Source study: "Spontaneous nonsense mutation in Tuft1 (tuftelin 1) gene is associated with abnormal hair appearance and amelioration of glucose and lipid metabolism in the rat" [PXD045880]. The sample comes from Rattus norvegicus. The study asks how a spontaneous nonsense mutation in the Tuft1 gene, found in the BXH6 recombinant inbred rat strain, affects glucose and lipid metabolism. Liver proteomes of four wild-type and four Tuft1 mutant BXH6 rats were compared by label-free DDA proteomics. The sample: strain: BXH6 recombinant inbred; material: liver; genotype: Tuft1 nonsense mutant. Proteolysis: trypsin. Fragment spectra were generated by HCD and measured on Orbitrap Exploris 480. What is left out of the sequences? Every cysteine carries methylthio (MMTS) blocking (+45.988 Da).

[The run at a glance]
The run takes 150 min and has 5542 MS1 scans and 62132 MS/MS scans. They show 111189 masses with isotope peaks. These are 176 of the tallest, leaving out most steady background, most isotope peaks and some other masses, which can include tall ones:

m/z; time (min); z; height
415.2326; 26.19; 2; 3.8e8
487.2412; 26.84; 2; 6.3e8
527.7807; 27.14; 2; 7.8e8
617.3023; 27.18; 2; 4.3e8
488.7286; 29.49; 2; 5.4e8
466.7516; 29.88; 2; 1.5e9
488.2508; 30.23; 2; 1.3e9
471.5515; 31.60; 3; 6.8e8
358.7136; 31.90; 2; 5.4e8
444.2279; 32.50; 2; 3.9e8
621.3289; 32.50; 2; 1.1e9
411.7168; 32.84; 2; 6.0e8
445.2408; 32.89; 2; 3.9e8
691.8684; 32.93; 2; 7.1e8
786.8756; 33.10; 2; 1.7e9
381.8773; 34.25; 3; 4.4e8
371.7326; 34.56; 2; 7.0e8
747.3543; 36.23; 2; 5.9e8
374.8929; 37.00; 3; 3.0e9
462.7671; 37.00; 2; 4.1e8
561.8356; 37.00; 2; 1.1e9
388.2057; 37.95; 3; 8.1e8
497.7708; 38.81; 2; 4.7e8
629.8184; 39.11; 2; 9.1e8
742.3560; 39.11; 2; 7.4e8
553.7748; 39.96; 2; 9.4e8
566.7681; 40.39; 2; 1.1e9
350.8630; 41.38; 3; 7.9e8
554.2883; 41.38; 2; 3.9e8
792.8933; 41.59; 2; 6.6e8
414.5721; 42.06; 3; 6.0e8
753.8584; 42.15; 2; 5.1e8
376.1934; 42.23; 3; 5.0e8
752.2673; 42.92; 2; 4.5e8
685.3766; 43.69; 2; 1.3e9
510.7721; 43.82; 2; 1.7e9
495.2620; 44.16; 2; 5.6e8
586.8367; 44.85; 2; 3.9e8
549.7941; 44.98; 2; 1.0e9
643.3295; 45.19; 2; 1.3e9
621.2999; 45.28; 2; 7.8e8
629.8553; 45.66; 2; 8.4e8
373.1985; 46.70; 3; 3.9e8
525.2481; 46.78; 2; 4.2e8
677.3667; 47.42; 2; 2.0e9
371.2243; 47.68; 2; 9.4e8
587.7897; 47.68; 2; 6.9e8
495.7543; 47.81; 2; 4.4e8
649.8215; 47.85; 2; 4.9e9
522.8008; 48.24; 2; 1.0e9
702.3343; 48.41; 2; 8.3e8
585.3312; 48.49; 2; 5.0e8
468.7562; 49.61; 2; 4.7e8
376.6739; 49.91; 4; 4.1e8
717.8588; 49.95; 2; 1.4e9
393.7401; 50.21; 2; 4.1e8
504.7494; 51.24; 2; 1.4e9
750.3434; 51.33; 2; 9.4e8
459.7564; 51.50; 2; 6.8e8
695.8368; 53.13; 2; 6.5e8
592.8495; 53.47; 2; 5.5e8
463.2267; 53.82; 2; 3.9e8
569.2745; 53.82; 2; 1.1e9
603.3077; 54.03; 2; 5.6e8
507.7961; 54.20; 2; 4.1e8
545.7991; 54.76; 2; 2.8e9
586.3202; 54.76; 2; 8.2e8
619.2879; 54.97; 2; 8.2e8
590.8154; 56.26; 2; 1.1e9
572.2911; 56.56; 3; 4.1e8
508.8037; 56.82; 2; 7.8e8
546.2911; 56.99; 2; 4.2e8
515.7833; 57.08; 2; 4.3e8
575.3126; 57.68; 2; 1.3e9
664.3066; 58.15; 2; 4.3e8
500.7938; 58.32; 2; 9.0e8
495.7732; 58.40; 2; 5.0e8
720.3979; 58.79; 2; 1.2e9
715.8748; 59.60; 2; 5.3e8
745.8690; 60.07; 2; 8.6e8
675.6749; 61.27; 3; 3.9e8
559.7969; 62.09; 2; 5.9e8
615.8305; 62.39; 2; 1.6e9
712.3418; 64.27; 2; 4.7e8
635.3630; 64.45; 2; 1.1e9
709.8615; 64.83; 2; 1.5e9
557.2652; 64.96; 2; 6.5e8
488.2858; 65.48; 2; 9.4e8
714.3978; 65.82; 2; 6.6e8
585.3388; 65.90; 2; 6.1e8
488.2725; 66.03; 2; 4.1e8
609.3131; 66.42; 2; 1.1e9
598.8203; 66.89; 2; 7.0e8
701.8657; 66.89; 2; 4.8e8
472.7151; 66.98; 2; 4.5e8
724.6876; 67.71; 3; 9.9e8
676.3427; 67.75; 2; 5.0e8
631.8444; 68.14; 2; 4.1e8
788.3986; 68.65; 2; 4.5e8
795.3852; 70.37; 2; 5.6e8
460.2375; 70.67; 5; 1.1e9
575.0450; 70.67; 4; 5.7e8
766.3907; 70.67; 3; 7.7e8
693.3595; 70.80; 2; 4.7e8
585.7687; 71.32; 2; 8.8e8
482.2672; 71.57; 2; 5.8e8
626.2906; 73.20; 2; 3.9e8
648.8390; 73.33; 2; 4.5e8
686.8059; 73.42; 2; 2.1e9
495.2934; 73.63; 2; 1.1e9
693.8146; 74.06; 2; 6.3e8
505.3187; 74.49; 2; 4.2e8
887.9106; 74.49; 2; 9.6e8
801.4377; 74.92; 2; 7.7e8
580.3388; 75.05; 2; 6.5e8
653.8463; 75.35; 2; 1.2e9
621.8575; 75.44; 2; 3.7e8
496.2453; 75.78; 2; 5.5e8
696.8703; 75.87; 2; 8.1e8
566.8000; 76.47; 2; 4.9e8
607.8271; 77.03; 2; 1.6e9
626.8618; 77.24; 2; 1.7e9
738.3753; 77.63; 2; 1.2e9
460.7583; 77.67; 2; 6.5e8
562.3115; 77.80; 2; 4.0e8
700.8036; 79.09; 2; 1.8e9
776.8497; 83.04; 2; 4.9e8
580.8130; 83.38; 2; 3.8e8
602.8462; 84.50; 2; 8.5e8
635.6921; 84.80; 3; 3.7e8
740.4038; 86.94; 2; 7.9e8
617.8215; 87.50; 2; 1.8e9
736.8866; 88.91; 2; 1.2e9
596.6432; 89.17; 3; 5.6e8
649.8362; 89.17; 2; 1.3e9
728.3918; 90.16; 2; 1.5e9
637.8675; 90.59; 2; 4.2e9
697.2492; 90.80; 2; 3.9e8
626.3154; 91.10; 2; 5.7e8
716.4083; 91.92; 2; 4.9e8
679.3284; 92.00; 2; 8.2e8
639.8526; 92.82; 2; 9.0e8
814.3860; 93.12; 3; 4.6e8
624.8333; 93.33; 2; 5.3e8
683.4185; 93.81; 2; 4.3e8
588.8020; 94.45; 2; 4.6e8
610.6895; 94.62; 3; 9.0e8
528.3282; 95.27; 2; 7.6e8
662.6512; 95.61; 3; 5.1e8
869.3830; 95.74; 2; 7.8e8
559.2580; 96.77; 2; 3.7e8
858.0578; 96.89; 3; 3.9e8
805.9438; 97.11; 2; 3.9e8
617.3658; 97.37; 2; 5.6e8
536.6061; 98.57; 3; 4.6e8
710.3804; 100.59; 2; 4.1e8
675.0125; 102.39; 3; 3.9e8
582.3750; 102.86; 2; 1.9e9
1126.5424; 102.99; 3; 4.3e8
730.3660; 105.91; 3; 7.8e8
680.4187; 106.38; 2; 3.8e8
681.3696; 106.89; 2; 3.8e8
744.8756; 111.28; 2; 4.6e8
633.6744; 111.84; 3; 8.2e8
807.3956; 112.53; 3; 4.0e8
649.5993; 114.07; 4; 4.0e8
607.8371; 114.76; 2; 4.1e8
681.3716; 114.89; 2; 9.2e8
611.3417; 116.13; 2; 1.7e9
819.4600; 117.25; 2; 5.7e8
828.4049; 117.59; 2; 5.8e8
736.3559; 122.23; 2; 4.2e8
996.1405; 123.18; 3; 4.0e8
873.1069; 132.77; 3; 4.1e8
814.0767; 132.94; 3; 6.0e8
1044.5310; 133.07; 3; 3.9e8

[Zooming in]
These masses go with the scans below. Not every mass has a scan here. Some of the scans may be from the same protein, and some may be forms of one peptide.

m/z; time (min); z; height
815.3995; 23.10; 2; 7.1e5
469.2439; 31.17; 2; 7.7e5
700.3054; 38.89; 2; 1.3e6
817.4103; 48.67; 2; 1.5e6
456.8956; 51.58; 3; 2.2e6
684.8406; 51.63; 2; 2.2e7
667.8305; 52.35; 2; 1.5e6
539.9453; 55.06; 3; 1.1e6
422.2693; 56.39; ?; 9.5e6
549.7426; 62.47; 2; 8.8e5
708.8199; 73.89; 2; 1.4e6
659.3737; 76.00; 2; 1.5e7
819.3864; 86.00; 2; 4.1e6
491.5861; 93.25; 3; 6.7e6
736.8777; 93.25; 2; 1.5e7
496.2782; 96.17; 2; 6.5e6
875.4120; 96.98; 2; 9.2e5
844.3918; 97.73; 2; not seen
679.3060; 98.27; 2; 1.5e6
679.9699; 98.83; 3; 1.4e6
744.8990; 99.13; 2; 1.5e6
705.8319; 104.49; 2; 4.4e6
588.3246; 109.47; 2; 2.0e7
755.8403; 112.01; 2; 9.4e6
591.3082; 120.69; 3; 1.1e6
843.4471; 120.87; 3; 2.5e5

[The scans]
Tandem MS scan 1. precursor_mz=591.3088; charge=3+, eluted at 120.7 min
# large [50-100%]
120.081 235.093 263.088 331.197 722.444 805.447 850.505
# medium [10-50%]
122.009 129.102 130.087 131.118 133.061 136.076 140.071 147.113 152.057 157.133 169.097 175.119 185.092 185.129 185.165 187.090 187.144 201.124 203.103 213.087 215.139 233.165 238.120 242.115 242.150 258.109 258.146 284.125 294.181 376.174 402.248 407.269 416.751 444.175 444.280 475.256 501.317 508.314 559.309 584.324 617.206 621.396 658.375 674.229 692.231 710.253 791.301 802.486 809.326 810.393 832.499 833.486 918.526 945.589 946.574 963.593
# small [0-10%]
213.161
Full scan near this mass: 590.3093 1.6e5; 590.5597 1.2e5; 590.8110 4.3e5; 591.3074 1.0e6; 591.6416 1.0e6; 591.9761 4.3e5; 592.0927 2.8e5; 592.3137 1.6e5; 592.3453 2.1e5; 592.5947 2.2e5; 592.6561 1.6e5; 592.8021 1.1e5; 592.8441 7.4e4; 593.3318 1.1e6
Plausible peptides: {"ETACTTGVLQTLTLFK": "secure"}
Source protein: Aspartyl aminopeptidase (Dnpep, A6JW17)
Assignments: y1 +K 147.113, y2 +F 294.181, y3 +L 407.269, y4 +T 508.314, y5 +L 621.396, y6 +T 722.444, y7 +Q 850.505, y8 +L 963.593, b7 710.253, b8 +V 809.326, y1-H2O 129.102, y1-NH3 130.087, y7-H2O 832.499, y7-NH3 833.486, y7-H2O 2+ 416.751, y8-H2O 945.589, y8-NH3 946.574, b2-H2O 213.087, b3-H2O 284.125, b7-H2O 692.231, b8-H2O 791.301, a2 203.103, int. VL-CO 185.165, int. TL-CO 187.144, int. VL 213.161, int. TL 215.139, int. LQ 242.150, int. TGV 258.146, F immonium 120.081

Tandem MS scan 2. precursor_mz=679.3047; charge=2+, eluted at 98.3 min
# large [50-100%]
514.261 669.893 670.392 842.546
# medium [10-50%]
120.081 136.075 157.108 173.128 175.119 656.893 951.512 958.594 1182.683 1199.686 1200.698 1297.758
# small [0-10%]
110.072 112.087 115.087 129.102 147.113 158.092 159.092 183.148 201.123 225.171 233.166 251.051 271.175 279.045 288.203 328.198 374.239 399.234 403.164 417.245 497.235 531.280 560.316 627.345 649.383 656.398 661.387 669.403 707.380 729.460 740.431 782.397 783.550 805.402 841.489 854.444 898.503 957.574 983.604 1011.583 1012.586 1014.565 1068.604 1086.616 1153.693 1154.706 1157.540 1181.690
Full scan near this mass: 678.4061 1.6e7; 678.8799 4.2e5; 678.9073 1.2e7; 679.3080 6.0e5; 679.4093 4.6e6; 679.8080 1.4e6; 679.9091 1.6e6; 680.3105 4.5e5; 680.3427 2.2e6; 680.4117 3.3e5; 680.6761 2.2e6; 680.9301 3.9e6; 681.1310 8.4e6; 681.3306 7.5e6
Plausible peptides: {"CEQPFFWNIK": "probable"}
Source protein: WD repeat and FYVE domain-containing protein 1 (Wdfy1, A0A0G2K3L8)
Assignments: y1 +K 147.113, y3 +NI 374.239, y4 +W 560.316, y5 +F 707.380, y6 +F 854.444, y7 +P 951.512, b2 +CE 279.045, y1-H2O 129.102, a2 251.051, F immonium 120.081, W immonium 159.092
Likely co-fragmented peptide: RLEDILTGLGLR/2 at m/z 678.41, with y1 175.119, y2 288.203, b3 399.234, b4 514.261, b5 627.345, y7 729.460, b6 740.431, y8 842.546, y9 957.574, b9 1011.583, b10 1068.604, y10 1086.616, b11 1181.690, y11 1199.686

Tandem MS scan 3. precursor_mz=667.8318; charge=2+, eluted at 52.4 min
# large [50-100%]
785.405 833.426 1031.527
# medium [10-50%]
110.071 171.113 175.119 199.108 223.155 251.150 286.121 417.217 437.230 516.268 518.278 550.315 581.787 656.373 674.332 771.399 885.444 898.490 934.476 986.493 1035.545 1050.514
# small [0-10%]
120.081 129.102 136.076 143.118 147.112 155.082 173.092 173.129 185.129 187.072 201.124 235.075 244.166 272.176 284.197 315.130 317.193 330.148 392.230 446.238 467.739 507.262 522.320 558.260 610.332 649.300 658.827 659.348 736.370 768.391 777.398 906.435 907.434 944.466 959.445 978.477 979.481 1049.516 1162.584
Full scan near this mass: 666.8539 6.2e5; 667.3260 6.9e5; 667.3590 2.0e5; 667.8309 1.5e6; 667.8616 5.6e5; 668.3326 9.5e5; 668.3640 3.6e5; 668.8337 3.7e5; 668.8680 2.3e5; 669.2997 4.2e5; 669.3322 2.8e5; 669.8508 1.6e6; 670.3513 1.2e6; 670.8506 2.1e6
Plausible peptides: {"ATMPTPGNTAAFR": "secure"}
Source protein: Conserved oligomeric Golgi complex subunit 5 (Cog5, A0A8I6G993)
Assignments: y1 +R 175.119, y7 736.370, y8 +P 833.426, y8 2+ 417.217, y9 +T 934.476, y9 2+ 467.739, y10 +P 1031.527, y10 2+ 516.268, y11 2+ +M 581.787, b2 +AT 173.092, y10-H2O 2+ 507.262, b2-H2O 155.082, b3-H2O 286.121, precursor-H2O 2+ 658.827, int. TMP 330.148, F immonium 120.081

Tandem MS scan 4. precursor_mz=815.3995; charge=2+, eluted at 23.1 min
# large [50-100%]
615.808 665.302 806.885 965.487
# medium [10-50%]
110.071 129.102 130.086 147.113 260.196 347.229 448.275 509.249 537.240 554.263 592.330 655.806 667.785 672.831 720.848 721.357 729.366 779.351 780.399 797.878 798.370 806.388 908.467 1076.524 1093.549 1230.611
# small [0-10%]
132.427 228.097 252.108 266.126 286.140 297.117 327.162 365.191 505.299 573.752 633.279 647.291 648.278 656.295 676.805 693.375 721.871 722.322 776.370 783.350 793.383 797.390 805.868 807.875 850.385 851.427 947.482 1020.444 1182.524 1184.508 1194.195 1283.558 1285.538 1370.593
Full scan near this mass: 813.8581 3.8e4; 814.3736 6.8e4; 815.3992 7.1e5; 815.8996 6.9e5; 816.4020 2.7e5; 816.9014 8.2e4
Plausible peptides: {"GDLNHQGGASTSGTSLK": "secure"}
Source protein: Tether containing UBX domain for GLUT4 (Aspscr1, A6HLH6)
Assignments: y1 +K 147.113, y2 +L 260.196, y3 +S 347.229, y4 +T 448.275, y5 +G 505.299, y6 +S 592.330, y7 +T 693.375, y8 +S 780.399, y10 +GA 908.467, y11 +G 965.487, y12 +Q 1093.549, y13 +H 1230.611, y13 2+ 615.808, y14 2+ +N 672.831, y15 2+ +L 729.366, b3 +GDL 286.140, b5 +NH 537.240, b6 +Q 665.302, b7 +G 722.322, b8 +G 779.351, b9 +A 850.385, b13 1182.524, b14 +T 1283.558, b15 +S 1370.593, y1-H2O 129.102, y1-NH3 130.086, y11-H2O 947.482, y12-NH3 1076.524, y15-NH3 2+ 720.848, b6-H2O 647.291, b6-NH3 648.278, b11-H2O 1020.444, b14-H2O 2+ 633.279, b15-H2O 2+ 676.805, a5 509.249, precursor-H2O 2+ 806.388, precursor-NH3 2+ 806.885, int. NH 252.108, int. HQ 266.126, int. LNH 365.191, H immonium 110.071

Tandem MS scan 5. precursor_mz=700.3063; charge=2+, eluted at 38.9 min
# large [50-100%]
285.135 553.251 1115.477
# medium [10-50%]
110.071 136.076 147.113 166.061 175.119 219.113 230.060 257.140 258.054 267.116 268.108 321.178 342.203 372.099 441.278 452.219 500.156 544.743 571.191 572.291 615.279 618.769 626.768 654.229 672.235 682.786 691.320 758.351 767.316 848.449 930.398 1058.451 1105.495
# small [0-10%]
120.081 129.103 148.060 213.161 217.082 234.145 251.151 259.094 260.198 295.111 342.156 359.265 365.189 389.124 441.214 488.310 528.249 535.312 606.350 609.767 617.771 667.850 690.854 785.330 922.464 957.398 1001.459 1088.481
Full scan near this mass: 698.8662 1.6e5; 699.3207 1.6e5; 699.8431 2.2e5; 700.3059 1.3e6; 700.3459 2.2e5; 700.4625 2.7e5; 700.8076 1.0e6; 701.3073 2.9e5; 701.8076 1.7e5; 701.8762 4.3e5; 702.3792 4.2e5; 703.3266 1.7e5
Plausible peptides: {"FHGGAGDADFSYR": "secure"}
Source protein: Chloride channel CLIC-like protein 1 (Clcc1, Q9WU61)
Assignments: y1 +R 175.119, y4 +FSY 572.291, y6 +AD 758.351, y8 +GD 930.398, y10 +GA 1058.451, y11 +G 1115.477, y12 2+ +H 626.768, b2 +FH 285.135, b3 +G 342.156, y12-H2O 2+ 617.771, b10-H2O 957.398, a2 257.140, H immonium 110.071, F immonium 120.081, Y immonium 136.076

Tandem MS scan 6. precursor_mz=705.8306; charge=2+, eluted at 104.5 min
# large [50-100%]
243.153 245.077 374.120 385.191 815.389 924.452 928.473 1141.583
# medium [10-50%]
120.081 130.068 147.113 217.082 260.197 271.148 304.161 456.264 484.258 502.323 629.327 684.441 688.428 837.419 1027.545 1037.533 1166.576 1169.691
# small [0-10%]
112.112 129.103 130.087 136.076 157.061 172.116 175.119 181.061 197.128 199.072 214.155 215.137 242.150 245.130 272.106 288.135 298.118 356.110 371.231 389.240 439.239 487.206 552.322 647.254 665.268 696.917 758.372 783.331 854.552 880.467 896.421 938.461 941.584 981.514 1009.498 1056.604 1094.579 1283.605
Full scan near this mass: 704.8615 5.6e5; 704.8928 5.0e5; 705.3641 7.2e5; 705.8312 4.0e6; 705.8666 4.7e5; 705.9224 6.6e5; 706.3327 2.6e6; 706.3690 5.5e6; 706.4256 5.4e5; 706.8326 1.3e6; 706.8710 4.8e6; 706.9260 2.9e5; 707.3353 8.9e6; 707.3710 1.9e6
Plausible peptides: {"DEELSCSVLELK": "secure"}
Source protein: Serine protease inhibitor A3K (Serpina3k, P05545) (or a close relative)
Assignments: y1 +K 147.113, y2 +L 260.197, y3 +E 389.240, y4 +L 502.323, y6 +SV 688.428, y7 +C 837.419, y8 +S 924.452, y9 +L 1037.533, y10 +E 1166.576, b2 +DE 245.077, b3 +E 374.120, b4 +L 487.206, y1-H2O 129.103, y1-NH3 130.087, y3-H2O 371.231, b3-H2O 356.110, a2 217.082

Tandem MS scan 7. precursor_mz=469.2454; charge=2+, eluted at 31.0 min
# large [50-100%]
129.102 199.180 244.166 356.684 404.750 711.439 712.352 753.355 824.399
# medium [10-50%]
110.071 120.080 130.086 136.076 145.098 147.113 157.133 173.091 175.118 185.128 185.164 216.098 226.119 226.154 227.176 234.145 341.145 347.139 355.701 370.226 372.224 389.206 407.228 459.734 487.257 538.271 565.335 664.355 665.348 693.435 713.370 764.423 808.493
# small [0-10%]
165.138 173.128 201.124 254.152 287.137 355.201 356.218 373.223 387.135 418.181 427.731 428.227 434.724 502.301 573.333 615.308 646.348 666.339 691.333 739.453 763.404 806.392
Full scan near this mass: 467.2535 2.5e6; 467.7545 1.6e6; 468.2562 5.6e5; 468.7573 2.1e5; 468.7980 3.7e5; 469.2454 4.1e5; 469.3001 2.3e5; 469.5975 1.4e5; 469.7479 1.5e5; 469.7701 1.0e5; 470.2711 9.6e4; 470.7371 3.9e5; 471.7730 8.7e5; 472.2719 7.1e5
Plausible peptides: {"IASQMYPK": "secure"}
Source protein: Melanoregulin (Mreg, D4A9U9)
Assignments: y1 +K 147.113, y2 +P 244.166, y3 +Y 407.228, y4 +M 538.271, y5 +Q 666.339, y6 +S 753.355, y7 +A 824.399, b2 +IA 185.128, y1-H2O 129.102, y1-NH3 130.086, y2-H2O 226.154, y7-H2O 806.392, b3-H2O 254.152, a2 157.133, int. ASQ 287.137, int. SQM 347.139, Y immonium 136.076

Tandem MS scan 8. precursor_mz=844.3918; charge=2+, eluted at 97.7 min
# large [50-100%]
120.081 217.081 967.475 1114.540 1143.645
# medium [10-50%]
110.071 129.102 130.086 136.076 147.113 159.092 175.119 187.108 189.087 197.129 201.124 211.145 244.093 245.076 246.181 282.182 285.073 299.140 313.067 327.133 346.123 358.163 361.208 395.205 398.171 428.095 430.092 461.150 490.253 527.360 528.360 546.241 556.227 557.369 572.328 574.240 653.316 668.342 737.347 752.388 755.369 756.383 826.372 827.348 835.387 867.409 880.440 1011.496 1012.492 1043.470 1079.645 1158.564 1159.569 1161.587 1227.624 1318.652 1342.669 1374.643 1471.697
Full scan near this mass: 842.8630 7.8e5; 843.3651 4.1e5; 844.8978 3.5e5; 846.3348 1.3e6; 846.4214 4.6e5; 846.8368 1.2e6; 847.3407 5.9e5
Plausible peptides: {"SEEDLFSQVYEDVK": "secure"}
Source protein: Nicotinamide riboside kinase 1 (Nmrk1, Q6AY91)
Assignments: y1 +K 147.113, y2 +V 246.181, y3 +D 361.208, y4 +E 490.253, y5 +Y 653.316, y6 +V 752.388, y7 +Q 880.440, y8 +S 967.475, y9 +F 1114.540, y10 +L 1227.624, y11 +D 1342.669, y12 +E 1471.697, b2 +SE 217.081, b3 +E 346.123, b4 +D 461.150, b5 +L 574.240, y1-H2O 129.102, y1-NH3 130.086, b5-H2O 556.227, a2 189.087, a5 546.241, precursor-H2O 2+ 835.387, int. ED 245.076, int. EDL 358.163, F immonium 120.081, Y immonium 136.076

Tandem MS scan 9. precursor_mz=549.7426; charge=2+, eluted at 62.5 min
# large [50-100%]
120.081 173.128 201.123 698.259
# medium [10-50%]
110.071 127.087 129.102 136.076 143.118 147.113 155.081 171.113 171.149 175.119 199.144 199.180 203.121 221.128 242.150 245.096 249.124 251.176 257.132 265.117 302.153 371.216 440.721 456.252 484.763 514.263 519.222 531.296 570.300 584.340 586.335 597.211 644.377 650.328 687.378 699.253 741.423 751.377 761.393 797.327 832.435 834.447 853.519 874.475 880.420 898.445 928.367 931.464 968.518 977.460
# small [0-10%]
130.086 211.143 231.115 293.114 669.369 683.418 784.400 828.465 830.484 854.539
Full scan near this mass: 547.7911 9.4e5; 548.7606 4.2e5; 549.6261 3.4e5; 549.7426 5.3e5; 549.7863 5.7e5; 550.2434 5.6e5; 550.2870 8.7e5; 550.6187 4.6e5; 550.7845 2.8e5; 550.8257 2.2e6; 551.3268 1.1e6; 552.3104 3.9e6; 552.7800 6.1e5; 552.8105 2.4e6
Plausible peptides: {"GLMVTCGTDR": "secure"}
Source protein: WD repeat and FYVE domain-containing protein 1 (Wdfy1, A0A0G2K3L8)
Assignments: y1 +R 175.119, y5 597.211, y6 +T 698.259, y7 +V 797.327, y8 +M 928.367, b2 +GL 171.113, b3 +M 302.153, a2 143.118

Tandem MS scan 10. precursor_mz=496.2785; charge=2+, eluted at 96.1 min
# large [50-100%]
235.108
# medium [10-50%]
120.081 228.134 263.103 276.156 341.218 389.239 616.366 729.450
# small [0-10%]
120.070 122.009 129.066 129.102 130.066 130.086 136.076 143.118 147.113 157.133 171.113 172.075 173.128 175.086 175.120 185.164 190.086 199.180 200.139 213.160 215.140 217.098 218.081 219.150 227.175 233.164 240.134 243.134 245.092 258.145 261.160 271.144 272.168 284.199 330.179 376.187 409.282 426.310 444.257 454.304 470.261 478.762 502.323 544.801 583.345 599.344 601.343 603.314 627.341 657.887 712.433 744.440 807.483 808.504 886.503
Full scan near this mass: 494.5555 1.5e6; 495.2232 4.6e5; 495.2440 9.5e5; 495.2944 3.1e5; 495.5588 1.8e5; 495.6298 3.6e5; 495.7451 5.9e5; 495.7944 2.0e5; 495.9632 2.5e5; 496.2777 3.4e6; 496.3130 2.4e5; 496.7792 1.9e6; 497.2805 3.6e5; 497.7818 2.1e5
Plausible peptides: {"DFLNLIEK": "secure"}
Source protein: Cytochrome P450 2C13, male-specific (Cyp2c13, P20814)
Assignments: y1 +K 147.113, y2 +E 276.156, y3 +I 389.239, y4 +L 502.323, y5 +N 616.366, y6 +L 729.450, b2 +DF 263.103, b3 +L 376.187, b5 +NL 603.314, y1-H2O 129.102, y1-NH3 130.086, y2-H2O 258.145, y5-NH3 599.344, b2-H2O 245.092, a2 235.108, int. LI-CO 199.180, int. LN-CO 200.139, int. IE-CO 215.140, int. LI 227.175, int. LN 228.134, int. FL-CO 233.164, int. IE 243.134, int. FL 261.160, int. LNL 341.218, int. LNLI 454.304, int. NLIE 470.261, F immonium 120.081

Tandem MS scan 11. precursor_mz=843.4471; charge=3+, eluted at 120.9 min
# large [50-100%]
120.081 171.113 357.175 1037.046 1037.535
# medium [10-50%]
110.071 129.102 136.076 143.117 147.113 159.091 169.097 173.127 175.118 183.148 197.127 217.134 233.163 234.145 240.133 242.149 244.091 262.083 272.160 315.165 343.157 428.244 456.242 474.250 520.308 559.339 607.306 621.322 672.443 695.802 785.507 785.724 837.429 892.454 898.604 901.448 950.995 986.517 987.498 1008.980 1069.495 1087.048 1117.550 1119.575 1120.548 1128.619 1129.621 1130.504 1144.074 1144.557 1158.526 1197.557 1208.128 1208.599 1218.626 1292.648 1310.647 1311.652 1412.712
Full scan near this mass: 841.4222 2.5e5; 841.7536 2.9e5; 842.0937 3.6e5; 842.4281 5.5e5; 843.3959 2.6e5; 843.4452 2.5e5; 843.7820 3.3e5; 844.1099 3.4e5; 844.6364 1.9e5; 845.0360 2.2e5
Plausible peptides: {"LGADVTAVEFLGHVGGIGIDMEISK": "secure"}
Source protein: Dihydrolipoyl dehydrogenase, mitochondrial (Dld, Q6P6R2)
Assignments: y1 +K 147.113, y2 +S 234.145, y5 +MEI 607.306, y8 +GID 892.454, y11 +GGI 1119.575, y12 +V 1218.626, y14 +GH 1412.712, y17 2+ +EFL 901.448, y18 2+ +V 950.995, y19 2+ +A 986.517, y20 2+ +T 1037.046, y22 2+ +DV 1144.074, y24 2+ +GA 1208.128, b2 +LG 171.113, b3 +A 242.149, b4 +D 357.175, b5 +V 456.242, y1-H2O 129.102, y9-H2O 987.498, b13-H2O 1292.648, a2 143.117, precursor-H2O 3+ 837.429, int. GAD 244.091, int. VTA 272.160, H immonium 110.071, F immonium 120.081

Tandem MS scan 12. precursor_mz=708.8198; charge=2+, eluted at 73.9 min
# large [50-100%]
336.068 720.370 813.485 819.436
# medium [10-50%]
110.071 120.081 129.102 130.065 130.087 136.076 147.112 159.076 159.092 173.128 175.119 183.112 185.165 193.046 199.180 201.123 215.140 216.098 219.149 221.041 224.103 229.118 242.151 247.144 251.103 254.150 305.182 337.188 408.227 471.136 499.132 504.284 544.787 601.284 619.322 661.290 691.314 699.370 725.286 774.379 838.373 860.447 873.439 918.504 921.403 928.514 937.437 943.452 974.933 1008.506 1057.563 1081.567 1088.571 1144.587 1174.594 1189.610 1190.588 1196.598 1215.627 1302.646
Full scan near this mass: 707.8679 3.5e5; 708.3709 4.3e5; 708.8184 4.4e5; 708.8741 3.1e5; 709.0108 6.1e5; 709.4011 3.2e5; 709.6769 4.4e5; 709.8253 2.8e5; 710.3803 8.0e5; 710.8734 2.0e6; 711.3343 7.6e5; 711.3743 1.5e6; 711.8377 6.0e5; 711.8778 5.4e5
Plausible peptides: {"CADYVVTGAWSAK": "secure"}
Source protein: Phosphoserine aminotransferase (Psat1, A0A0G2KAC0)
Assignments: y1 +K 147.112, y3 +SA 305.182, y6 +GAW 619.322, y7 +T 720.370, y8 +V 819.436, y9 +V 918.504, y10 +Y 1081.567, y11 +D 1196.598, b2 +CA 221.041, b3 +D 336.068, b4 +Y 499.132, y1-H2O 129.102, y1-NH3 130.087, y2-NH3 201.123, a2 193.046, a4 471.136, Y immonium 136.076, W immonium 159.092

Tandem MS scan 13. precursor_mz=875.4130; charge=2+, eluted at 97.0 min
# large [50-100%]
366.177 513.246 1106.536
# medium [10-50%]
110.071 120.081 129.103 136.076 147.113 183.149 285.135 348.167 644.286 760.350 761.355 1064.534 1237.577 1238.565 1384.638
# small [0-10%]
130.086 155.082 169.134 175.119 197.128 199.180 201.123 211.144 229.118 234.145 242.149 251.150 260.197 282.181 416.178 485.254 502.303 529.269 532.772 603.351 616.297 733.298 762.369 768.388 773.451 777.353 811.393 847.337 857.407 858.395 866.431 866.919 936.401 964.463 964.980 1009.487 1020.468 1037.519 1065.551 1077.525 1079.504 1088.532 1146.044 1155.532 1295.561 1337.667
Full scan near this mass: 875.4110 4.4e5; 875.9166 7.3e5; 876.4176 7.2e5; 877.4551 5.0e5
Plausible peptides: {"DIHFMPCSGLTGANLK": "uncertain", "DIHFMPCSGLTGANIK": "uncertain"}
Mass alone cannot separate the I and L versions.
Source protein: G1 to S phase transition 1 (Gspt1, M0RC00)
Assignments (best match): y1 +K 147.113, y2 +L 260.197, y5 +GAN 502.303, y6 +T 603.351, y8 +GL 773.451, y10 +CS 1009.487, y11 +P 1106.536, y12 +M 1237.577, y13 +F 1384.638, y14 2+ +H 761.355, b2 +DI 229.118, b3 +H 366.177, b4 +F 513.246, b5 +M 644.286, y1-H2O 129.103, y1-NH3 130.086, y11-H2O 1088.532, b3-H2O 348.167, a2 201.123, a4 485.254, int. IH 251.150, int. HF 285.135, int. HFM 416.178, H immonium 110.071, F immonium 120.081

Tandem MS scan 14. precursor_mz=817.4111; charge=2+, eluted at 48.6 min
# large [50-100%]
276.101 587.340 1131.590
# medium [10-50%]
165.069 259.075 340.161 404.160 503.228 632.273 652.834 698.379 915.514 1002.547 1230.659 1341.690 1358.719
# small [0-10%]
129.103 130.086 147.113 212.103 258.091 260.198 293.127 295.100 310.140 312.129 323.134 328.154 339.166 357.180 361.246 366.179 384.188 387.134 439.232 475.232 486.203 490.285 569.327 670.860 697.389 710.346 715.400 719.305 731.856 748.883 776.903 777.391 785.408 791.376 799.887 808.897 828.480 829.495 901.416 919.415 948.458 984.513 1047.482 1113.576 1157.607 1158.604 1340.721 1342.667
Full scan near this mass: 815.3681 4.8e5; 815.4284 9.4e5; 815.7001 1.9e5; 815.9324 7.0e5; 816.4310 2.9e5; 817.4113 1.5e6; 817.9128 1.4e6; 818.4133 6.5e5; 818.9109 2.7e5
Plausible peptides: {"M[Oxidation]QQVESSLQPETLK": "secure"}
Source protein: Serine protease inhibitor A3K (Serpina3k, P05545) (or a close relative)
Assignments: y1 +K 147.113, y2 +L 260.198, y3 +T 361.246, y4 +E 490.285, y5 +P 587.340, y6 +Q 715.400, y7 +L 828.480, y8 +S 915.514, y9 +S 1002.547, y10 +E 1131.590, y11 +V 1230.659, y12 +Q 1358.719, b2 +M[Oxidation]Q 276.101, b3 +Q 404.160, b4 +V 503.228, b5 +E 632.273, b6 +S 719.305, b8 +SL 919.415, b9 +Q 1047.482, y1-H2O 129.103, y1-NH3 130.086, y5-H2O 569.327, y6-H2O 697.389, y6-NH3 698.379, y10-H2O 1113.576, y12-NH3 1341.690, y12-H2O 2+ 670.860, b2-CH4SO 212.103, b2-H2O 258.091, b2-NH3 259.075, b3-CH4SO 340.161, b3-NH3 387.134, b4-CH4SO 439.232, b4-NH3 486.203, b8-H2O 901.416, a4 475.232, precursor-CH4SO 2+ 785.408, precursor-NH3 2+ 808.897, int. QVE-H2O 339.166, int. QVE 357.180

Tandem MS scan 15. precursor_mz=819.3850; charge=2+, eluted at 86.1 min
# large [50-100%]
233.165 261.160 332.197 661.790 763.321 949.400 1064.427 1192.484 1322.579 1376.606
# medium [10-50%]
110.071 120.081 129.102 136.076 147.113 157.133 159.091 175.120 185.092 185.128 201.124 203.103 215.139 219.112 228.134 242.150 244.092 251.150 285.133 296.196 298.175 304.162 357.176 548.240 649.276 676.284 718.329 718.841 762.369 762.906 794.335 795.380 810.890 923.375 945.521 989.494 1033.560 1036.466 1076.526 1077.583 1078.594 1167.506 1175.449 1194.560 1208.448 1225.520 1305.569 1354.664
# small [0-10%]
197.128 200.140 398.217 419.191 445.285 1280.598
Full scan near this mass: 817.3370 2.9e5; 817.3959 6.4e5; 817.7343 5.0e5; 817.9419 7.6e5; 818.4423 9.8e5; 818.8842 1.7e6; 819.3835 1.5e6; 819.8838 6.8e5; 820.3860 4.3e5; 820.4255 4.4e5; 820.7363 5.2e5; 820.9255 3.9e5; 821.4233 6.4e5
Plausible peptides: {"TTLPCSGLGISEEER": "secure"}
Source protein: NFX1-type zinc finger-containing protein 1 (Znfx1, Q7TP99)
Assignments: y1 +R 175.120, y2 +E 304.162, y6 762.369, y11 1225.520, y12 +P 1322.579, y12 2+ 661.790, y13 2+ +L 718.329, b2 +TT 203.103, b6 649.276, b10 989.494, b11 +S 1076.526, y12-NH3 1305.569, b2-H2O 185.092, b3-H2O 298.175, int. GLG 228.134
Likely co-fragmented peptide: IFALQDWSQEDER/2 at m/z 818.88, with b2 261.160, b3 332.197, y3 419.191, b4 445.285, y6 763.321, y7 949.400, y8 1064.427

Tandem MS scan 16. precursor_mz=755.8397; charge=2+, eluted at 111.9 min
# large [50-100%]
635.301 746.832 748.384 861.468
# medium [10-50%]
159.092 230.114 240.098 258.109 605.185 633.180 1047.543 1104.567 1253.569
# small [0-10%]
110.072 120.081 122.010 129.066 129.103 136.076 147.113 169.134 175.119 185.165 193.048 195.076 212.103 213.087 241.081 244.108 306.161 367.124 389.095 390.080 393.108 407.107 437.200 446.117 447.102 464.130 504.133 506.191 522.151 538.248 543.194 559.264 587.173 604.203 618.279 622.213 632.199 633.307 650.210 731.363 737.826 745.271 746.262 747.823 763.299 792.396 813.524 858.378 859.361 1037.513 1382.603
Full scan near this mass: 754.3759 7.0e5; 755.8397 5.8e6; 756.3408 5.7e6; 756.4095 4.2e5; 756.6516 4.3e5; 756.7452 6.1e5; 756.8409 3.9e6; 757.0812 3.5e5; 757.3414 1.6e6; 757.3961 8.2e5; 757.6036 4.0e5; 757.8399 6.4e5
Plausible peptides: {"QECGWLLPTMMR": "secure"}
Source protein: Liver carboxylesterase B-1 (Q63010)
Assignments: y1 +R 175.119, y2 +M 306.161, y3 +M 437.200, y4 +T 538.248, y5 +P 635.301, y6 +L 748.384, y7 +L 861.468, y8 +W 1047.543, y9 +G 1104.567, y10 +C 1253.569, y11 +E 1382.603, b2 +QE 258.109, b3 +C 407.107, b4 +G 464.130, b5 +W 650.210, b6 +L 763.299, y5-NH3 618.279, y6-NH3 731.363, b2-H2O 240.098, b2-NH3 241.081, b3-H2O 389.095, b3-NH3 390.080, b4-H2O 446.117, b4-NH3 447.102, b5-H2O 632.199, b5-NH3 633.180, b6-NH3 746.262, a2 230.114, a5 622.213, precursor-H2O 2+ 746.832, int. GW 244.108, int. CGW 393.108, int. CGWL 506.191, int. ECGW 522.151, W immonium 159.092

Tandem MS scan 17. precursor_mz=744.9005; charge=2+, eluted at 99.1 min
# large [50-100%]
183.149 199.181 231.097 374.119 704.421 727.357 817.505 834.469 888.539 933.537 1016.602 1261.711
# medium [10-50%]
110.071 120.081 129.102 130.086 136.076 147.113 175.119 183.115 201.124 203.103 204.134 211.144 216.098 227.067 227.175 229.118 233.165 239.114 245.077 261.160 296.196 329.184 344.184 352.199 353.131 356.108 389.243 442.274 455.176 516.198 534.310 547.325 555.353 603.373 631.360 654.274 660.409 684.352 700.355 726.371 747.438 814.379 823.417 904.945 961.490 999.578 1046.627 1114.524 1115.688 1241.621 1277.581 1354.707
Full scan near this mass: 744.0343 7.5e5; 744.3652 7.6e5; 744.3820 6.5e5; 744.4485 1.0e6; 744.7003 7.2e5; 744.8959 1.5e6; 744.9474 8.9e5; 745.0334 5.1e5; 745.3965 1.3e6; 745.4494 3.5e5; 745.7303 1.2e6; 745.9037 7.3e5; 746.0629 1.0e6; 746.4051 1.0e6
Plausible peptides: {"EDEVQAITTLIEK": "probable"}
Source protein: Coiled-coil domain-containing protein 43 (Ccdc43, Q5BK07)
Assignments: y1 +K 147.113, y3 +IE 389.243, y5 +TL 603.373, y6 +T 704.421, y7 +I 817.505, y8 +A 888.539, y9 +Q 1016.602, y10 +V 1115.688, b2 +ED 245.077, b3 +E 374.119, y1-H2O 129.102, y1-NH3 130.086, y9-NH3 999.578, b2-H2O 227.067, b3-H2O 356.108, b4-H2O 455.176, b6-H2O 654.274

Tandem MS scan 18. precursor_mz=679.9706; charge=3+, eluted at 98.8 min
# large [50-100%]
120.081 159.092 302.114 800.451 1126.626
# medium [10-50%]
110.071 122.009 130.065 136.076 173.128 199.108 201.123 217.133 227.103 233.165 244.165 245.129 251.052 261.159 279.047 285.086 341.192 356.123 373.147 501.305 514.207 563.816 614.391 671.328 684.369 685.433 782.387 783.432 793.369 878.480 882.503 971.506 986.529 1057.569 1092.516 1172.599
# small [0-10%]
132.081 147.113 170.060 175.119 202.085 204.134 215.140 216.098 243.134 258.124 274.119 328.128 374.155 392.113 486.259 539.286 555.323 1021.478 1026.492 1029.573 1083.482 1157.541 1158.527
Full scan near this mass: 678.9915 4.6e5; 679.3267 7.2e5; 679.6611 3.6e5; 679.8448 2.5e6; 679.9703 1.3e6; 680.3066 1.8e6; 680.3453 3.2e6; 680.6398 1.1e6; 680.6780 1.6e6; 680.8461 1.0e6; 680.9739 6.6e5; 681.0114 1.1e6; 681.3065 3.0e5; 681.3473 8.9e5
Plausible peptides: {"CELENCQPFVVETLHGK": "secure"}
Source protein: Amidophosphoribosyltransferase (Ppat, P35433)
Assignments: y1 +K 147.113, y2 +G 204.134, y3 +H 341.192, y5 +TL 555.323, y6 +E 684.369, y7 +V 783.432, y8 +V 882.503, y9 +F 1029.573, y10 +P 1126.626, y10 2+ 563.816, b2 +CE 279.047, a1 122.009, a2 251.052, H immonium 110.071, F immonium 120.081

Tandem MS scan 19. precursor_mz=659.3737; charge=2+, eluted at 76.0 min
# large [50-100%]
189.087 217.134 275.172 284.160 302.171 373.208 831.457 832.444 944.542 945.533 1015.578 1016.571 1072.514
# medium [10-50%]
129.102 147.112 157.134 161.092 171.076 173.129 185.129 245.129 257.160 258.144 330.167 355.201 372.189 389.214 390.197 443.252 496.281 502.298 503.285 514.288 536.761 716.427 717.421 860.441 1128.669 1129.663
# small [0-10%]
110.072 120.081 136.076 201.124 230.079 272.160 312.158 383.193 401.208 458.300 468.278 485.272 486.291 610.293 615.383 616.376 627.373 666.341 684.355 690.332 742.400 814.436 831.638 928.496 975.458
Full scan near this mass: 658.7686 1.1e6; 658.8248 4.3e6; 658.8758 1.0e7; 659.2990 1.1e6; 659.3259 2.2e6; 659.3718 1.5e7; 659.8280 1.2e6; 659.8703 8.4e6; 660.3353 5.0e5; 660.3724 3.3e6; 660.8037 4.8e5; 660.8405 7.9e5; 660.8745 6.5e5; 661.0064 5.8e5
Plausible peptides: {"TSIAIDTIINQK via the M+1 peak": "probable"}
Source protein: ATP synthase F(1) complex subunit alpha, mitochondrial (Atp5f1a, P15999)
Assignments: y1 +K 147.112, y2 +Q 275.172, y3 +N 389.214, y4 +I 502.298, y5 +I 615.383, y6 +T 716.427, y7 +D 831.457, y8 +I 944.542, y9 +A 1015.578, y10 +I 1128.669, b2 +TS 189.087, b3 +I 302.171, b4 +A 373.208, b5 +I 486.291, y1-H2O 129.102, y2-H2O 257.160, y2-NH3 258.144, y3-NH3 372.189, y4-NH3 485.272, y7-NH3 814.436, b2-H2O 171.076, b3-H2O 284.160, b4-H2O 355.201, b5-H2O 468.278, b7-H2O 684.355, a2 161.092, a5 458.300, int. IA-CO 157.134, int. SI-CO 173.129, int. IA 185.129, int. SI 201.124, int. SIA 272.160, int. IDT-H2O 312.158, int. IDT 330.167, int. IDTI 443.252, y10 isotope 1129.663

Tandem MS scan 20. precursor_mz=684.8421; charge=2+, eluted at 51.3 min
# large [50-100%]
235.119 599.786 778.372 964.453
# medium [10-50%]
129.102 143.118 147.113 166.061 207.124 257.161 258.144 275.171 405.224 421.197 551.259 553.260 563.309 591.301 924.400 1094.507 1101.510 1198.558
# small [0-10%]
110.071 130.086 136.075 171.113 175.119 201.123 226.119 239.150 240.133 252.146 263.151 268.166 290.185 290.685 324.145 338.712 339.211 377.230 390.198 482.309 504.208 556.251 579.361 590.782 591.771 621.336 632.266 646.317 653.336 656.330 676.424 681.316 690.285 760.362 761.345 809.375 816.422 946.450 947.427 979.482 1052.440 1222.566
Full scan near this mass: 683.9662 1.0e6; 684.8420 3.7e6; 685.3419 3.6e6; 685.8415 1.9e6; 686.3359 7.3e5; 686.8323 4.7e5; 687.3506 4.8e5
Plausible peptides: {"GLPHWPQYDQK": "secure"}
Source protein: Liver carboxylesterase B-1 (Q63010) (or a close relative)
Assignments: y1 +K 147.113, y2 +Q 275.171, y3 +D 390.198, y4 +Y 553.260, y5 +Q 681.316, y6 +P 778.372, y7 +W 964.453, y8 +H 1101.510, y8 2+ 551.259, y9 +P 1198.558, y9 2+ 599.786, y10 2+ +L 656.330, b2 +GL 171.113, b3 +P 268.166, b4 +H 405.224, b5 +W 591.301, b7 +PQ 816.422, b8 +Y 979.482, b9 +D 1094.507, b10 +Q 1222.566, y1-H2O 129.102, y1-NH3 130.086, y2-H2O 257.161, y2-NH3 258.144, y6-H2O 760.362, y6-NH3 761.345, y7-H2O 946.450, y7-NH3 947.427, y9-H2O 2+ 590.782, a2 143.118, a4 377.230, a5 563.309, int. PH-CO 207.124, int. PQ 226.119, int. PH 235.119, int. HW 324.145, int. PHW 421.197, int. PQYD 504.208, int. PQYDQ 632.266, int. PHWPQY 809.375, H immonium 110.071, Y immonium 136.075

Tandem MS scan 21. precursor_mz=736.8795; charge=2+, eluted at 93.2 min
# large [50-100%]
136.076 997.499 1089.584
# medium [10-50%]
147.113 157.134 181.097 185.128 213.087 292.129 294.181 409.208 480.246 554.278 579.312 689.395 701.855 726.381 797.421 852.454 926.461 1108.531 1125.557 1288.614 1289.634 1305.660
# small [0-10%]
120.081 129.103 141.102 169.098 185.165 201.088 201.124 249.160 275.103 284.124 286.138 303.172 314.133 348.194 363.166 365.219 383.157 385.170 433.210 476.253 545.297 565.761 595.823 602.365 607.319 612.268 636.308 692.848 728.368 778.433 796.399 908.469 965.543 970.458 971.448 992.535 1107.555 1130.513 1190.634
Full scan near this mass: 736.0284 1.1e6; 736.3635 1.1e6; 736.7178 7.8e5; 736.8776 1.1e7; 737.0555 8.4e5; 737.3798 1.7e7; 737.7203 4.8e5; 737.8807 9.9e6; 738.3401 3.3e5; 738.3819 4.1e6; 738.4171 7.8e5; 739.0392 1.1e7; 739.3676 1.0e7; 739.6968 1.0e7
Plausible peptides: {"ALYQAEAFVADFK": "secure"}
Source protein: Serine protease inhibitor A3K (Serpina3k, P05545)
Assignments: y1 +K 147.113, y2 +F 294.181, y3 +D 409.208, y4 +A 480.246, y5 +V 579.312, y6 +F 726.381, y7 +A 797.421, y8 +E 926.461, y9 +A 997.499, y10 +Q 1125.557, y11 +Y 1288.614, b2 +AL 185.128, b3 +Y 348.194, b4 +Q 476.253, y1-H2O 129.103, y10-H2O 1107.555, y10-NH3 1108.531, y10-H2O 2+ 554.278, y12-NH3 2+ 692.848, a2 157.134, precursor-NH3 2+ 728.368, int. AE 201.088, int. VAD 286.138, int. YQ 292.129, int. YQA 363.166, int. FVAD 433.210, F immonium 120.081, Y immonium 136.076

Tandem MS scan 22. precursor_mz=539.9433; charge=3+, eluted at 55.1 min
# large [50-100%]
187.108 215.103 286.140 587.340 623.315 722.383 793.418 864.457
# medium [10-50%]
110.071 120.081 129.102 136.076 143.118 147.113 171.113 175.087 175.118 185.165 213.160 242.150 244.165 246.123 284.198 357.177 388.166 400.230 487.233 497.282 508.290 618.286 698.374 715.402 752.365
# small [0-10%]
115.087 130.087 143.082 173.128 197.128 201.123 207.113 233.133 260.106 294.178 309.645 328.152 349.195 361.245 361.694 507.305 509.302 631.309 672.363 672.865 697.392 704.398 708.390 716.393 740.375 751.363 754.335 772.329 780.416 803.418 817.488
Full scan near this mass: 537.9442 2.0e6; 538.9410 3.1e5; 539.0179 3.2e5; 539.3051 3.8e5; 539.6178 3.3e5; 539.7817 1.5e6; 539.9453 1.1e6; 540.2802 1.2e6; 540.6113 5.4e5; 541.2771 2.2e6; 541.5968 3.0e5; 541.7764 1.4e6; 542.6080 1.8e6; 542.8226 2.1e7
Against scan 14, the neutral mass is about 16.00 Da lighter. Recurring here: scan 14's y1, y3, y5 and y6. Shifted by that mass: scan 14's b2 to 260.106, b3 to 388.166, b4 to 487.233.
Plausible peptides: {"MQQVESSLQPETLK": "secure"}
Source protein: Serine protease inhibitor A3K (Serpina3k, P05545) (or a close relative)
Assignments: y1 +K 147.113, y3 +TL 361.245, y5 +PE 587.340, y5 2+ 294.178, y6 +Q 715.402, b2 +MQ 260.106, b3 +Q 388.166, b4 +V 487.233, y1-H2O 129.102, y1-NH3 130.087, y6-H2O 697.392, y6-NH3 698.374, y6-H2O 2+ 349.195, b7-H2O 772.329

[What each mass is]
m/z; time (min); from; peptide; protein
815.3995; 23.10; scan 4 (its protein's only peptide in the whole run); GDLNHQGGASTSGTSLK; Aspscr1 (rests on one peptide)
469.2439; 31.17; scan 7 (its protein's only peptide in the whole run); IASQMYPK; Mreg (rests on one peptide)
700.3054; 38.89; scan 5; FHGGAGDADFSYR; Clcc1
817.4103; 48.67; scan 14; M[Oxidation]QQVESSLQPETLK; Serpina3k (or a close relative)
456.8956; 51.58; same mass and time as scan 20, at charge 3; GLPHWPQYDQK; Liver carboxylesterase B-1 (Q63010) (or a close relative)
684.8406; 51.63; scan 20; GLPHWPQYDQK; Liver carboxylesterase B-1 (Q63010) (or a close relative)
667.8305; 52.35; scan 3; ATMPTPGNTAAFR; Cog5
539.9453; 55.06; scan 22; MQQVESSLQPETLK; Serpina3k (or a close relative)
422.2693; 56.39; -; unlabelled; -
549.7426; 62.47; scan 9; GLMVTCGTDR; Wdfy1
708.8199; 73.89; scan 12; CADYVVTGAWSAK; Psat1
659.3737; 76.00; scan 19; TSIAIDTIINQK via the M+1 peak; Atp5f1a
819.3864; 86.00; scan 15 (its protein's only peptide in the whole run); TTLPCSGLGISEEER; Znfx1 (rests on one peptide)
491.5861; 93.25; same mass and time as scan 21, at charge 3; ALYQAEAFVADFK; Serpina3k
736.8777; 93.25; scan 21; ALYQAEAFVADFK; Serpina3k
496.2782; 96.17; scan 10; DFLNLIEK; Cyp2c13
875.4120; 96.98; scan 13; DIHFMPCSGLTGANLK (I or L uncertain); Gspt1
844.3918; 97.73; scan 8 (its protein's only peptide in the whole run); SEEDLFSQVYEDVK; Nmrk1 (rests on one peptide)
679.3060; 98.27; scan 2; CEQPFFWNIK; Wdfy1
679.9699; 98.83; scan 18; CELENCQPFVVETLHGK; Ppat
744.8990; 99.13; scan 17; EDEVQAITTLIEK; Ccdc43
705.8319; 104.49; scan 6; DEELSCSVLELK; Serpina3k (or a close relative)
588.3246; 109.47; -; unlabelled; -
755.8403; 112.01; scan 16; QECGWLLPTMMR; Liver carboxylesterase B-1 (Q63010)
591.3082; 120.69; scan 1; ETACTTGVLQTLTLFK; Dnpep
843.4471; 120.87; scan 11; LGADVTAVEFLGHVGGIGIDMEISK; Dld

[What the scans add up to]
- Scans 2 and 9: 2 peptides of WD repeat and FYVE domain-containing protein 1 (Wdfy1, A0A0G2K3L8). These scans cover residues 290-299 and 379-388 of its 410 residues.
- Scans 6, 14, 21 and 22: 3 peptides of Serine protease inhibitor A3K (Serpina3k, P05545). These scans cover residues 155-167, 252-263 and 280-293 of its 416 residues. 2 of the peptides could also come from a close relative.
- Scans 16 and 20: 2 peptides of Liver carboxylesterase B-1 (Q63010). These scans cover residues 352-363 and 511-521 of its 561 residues. 1 of the peptides could also come from a close relative.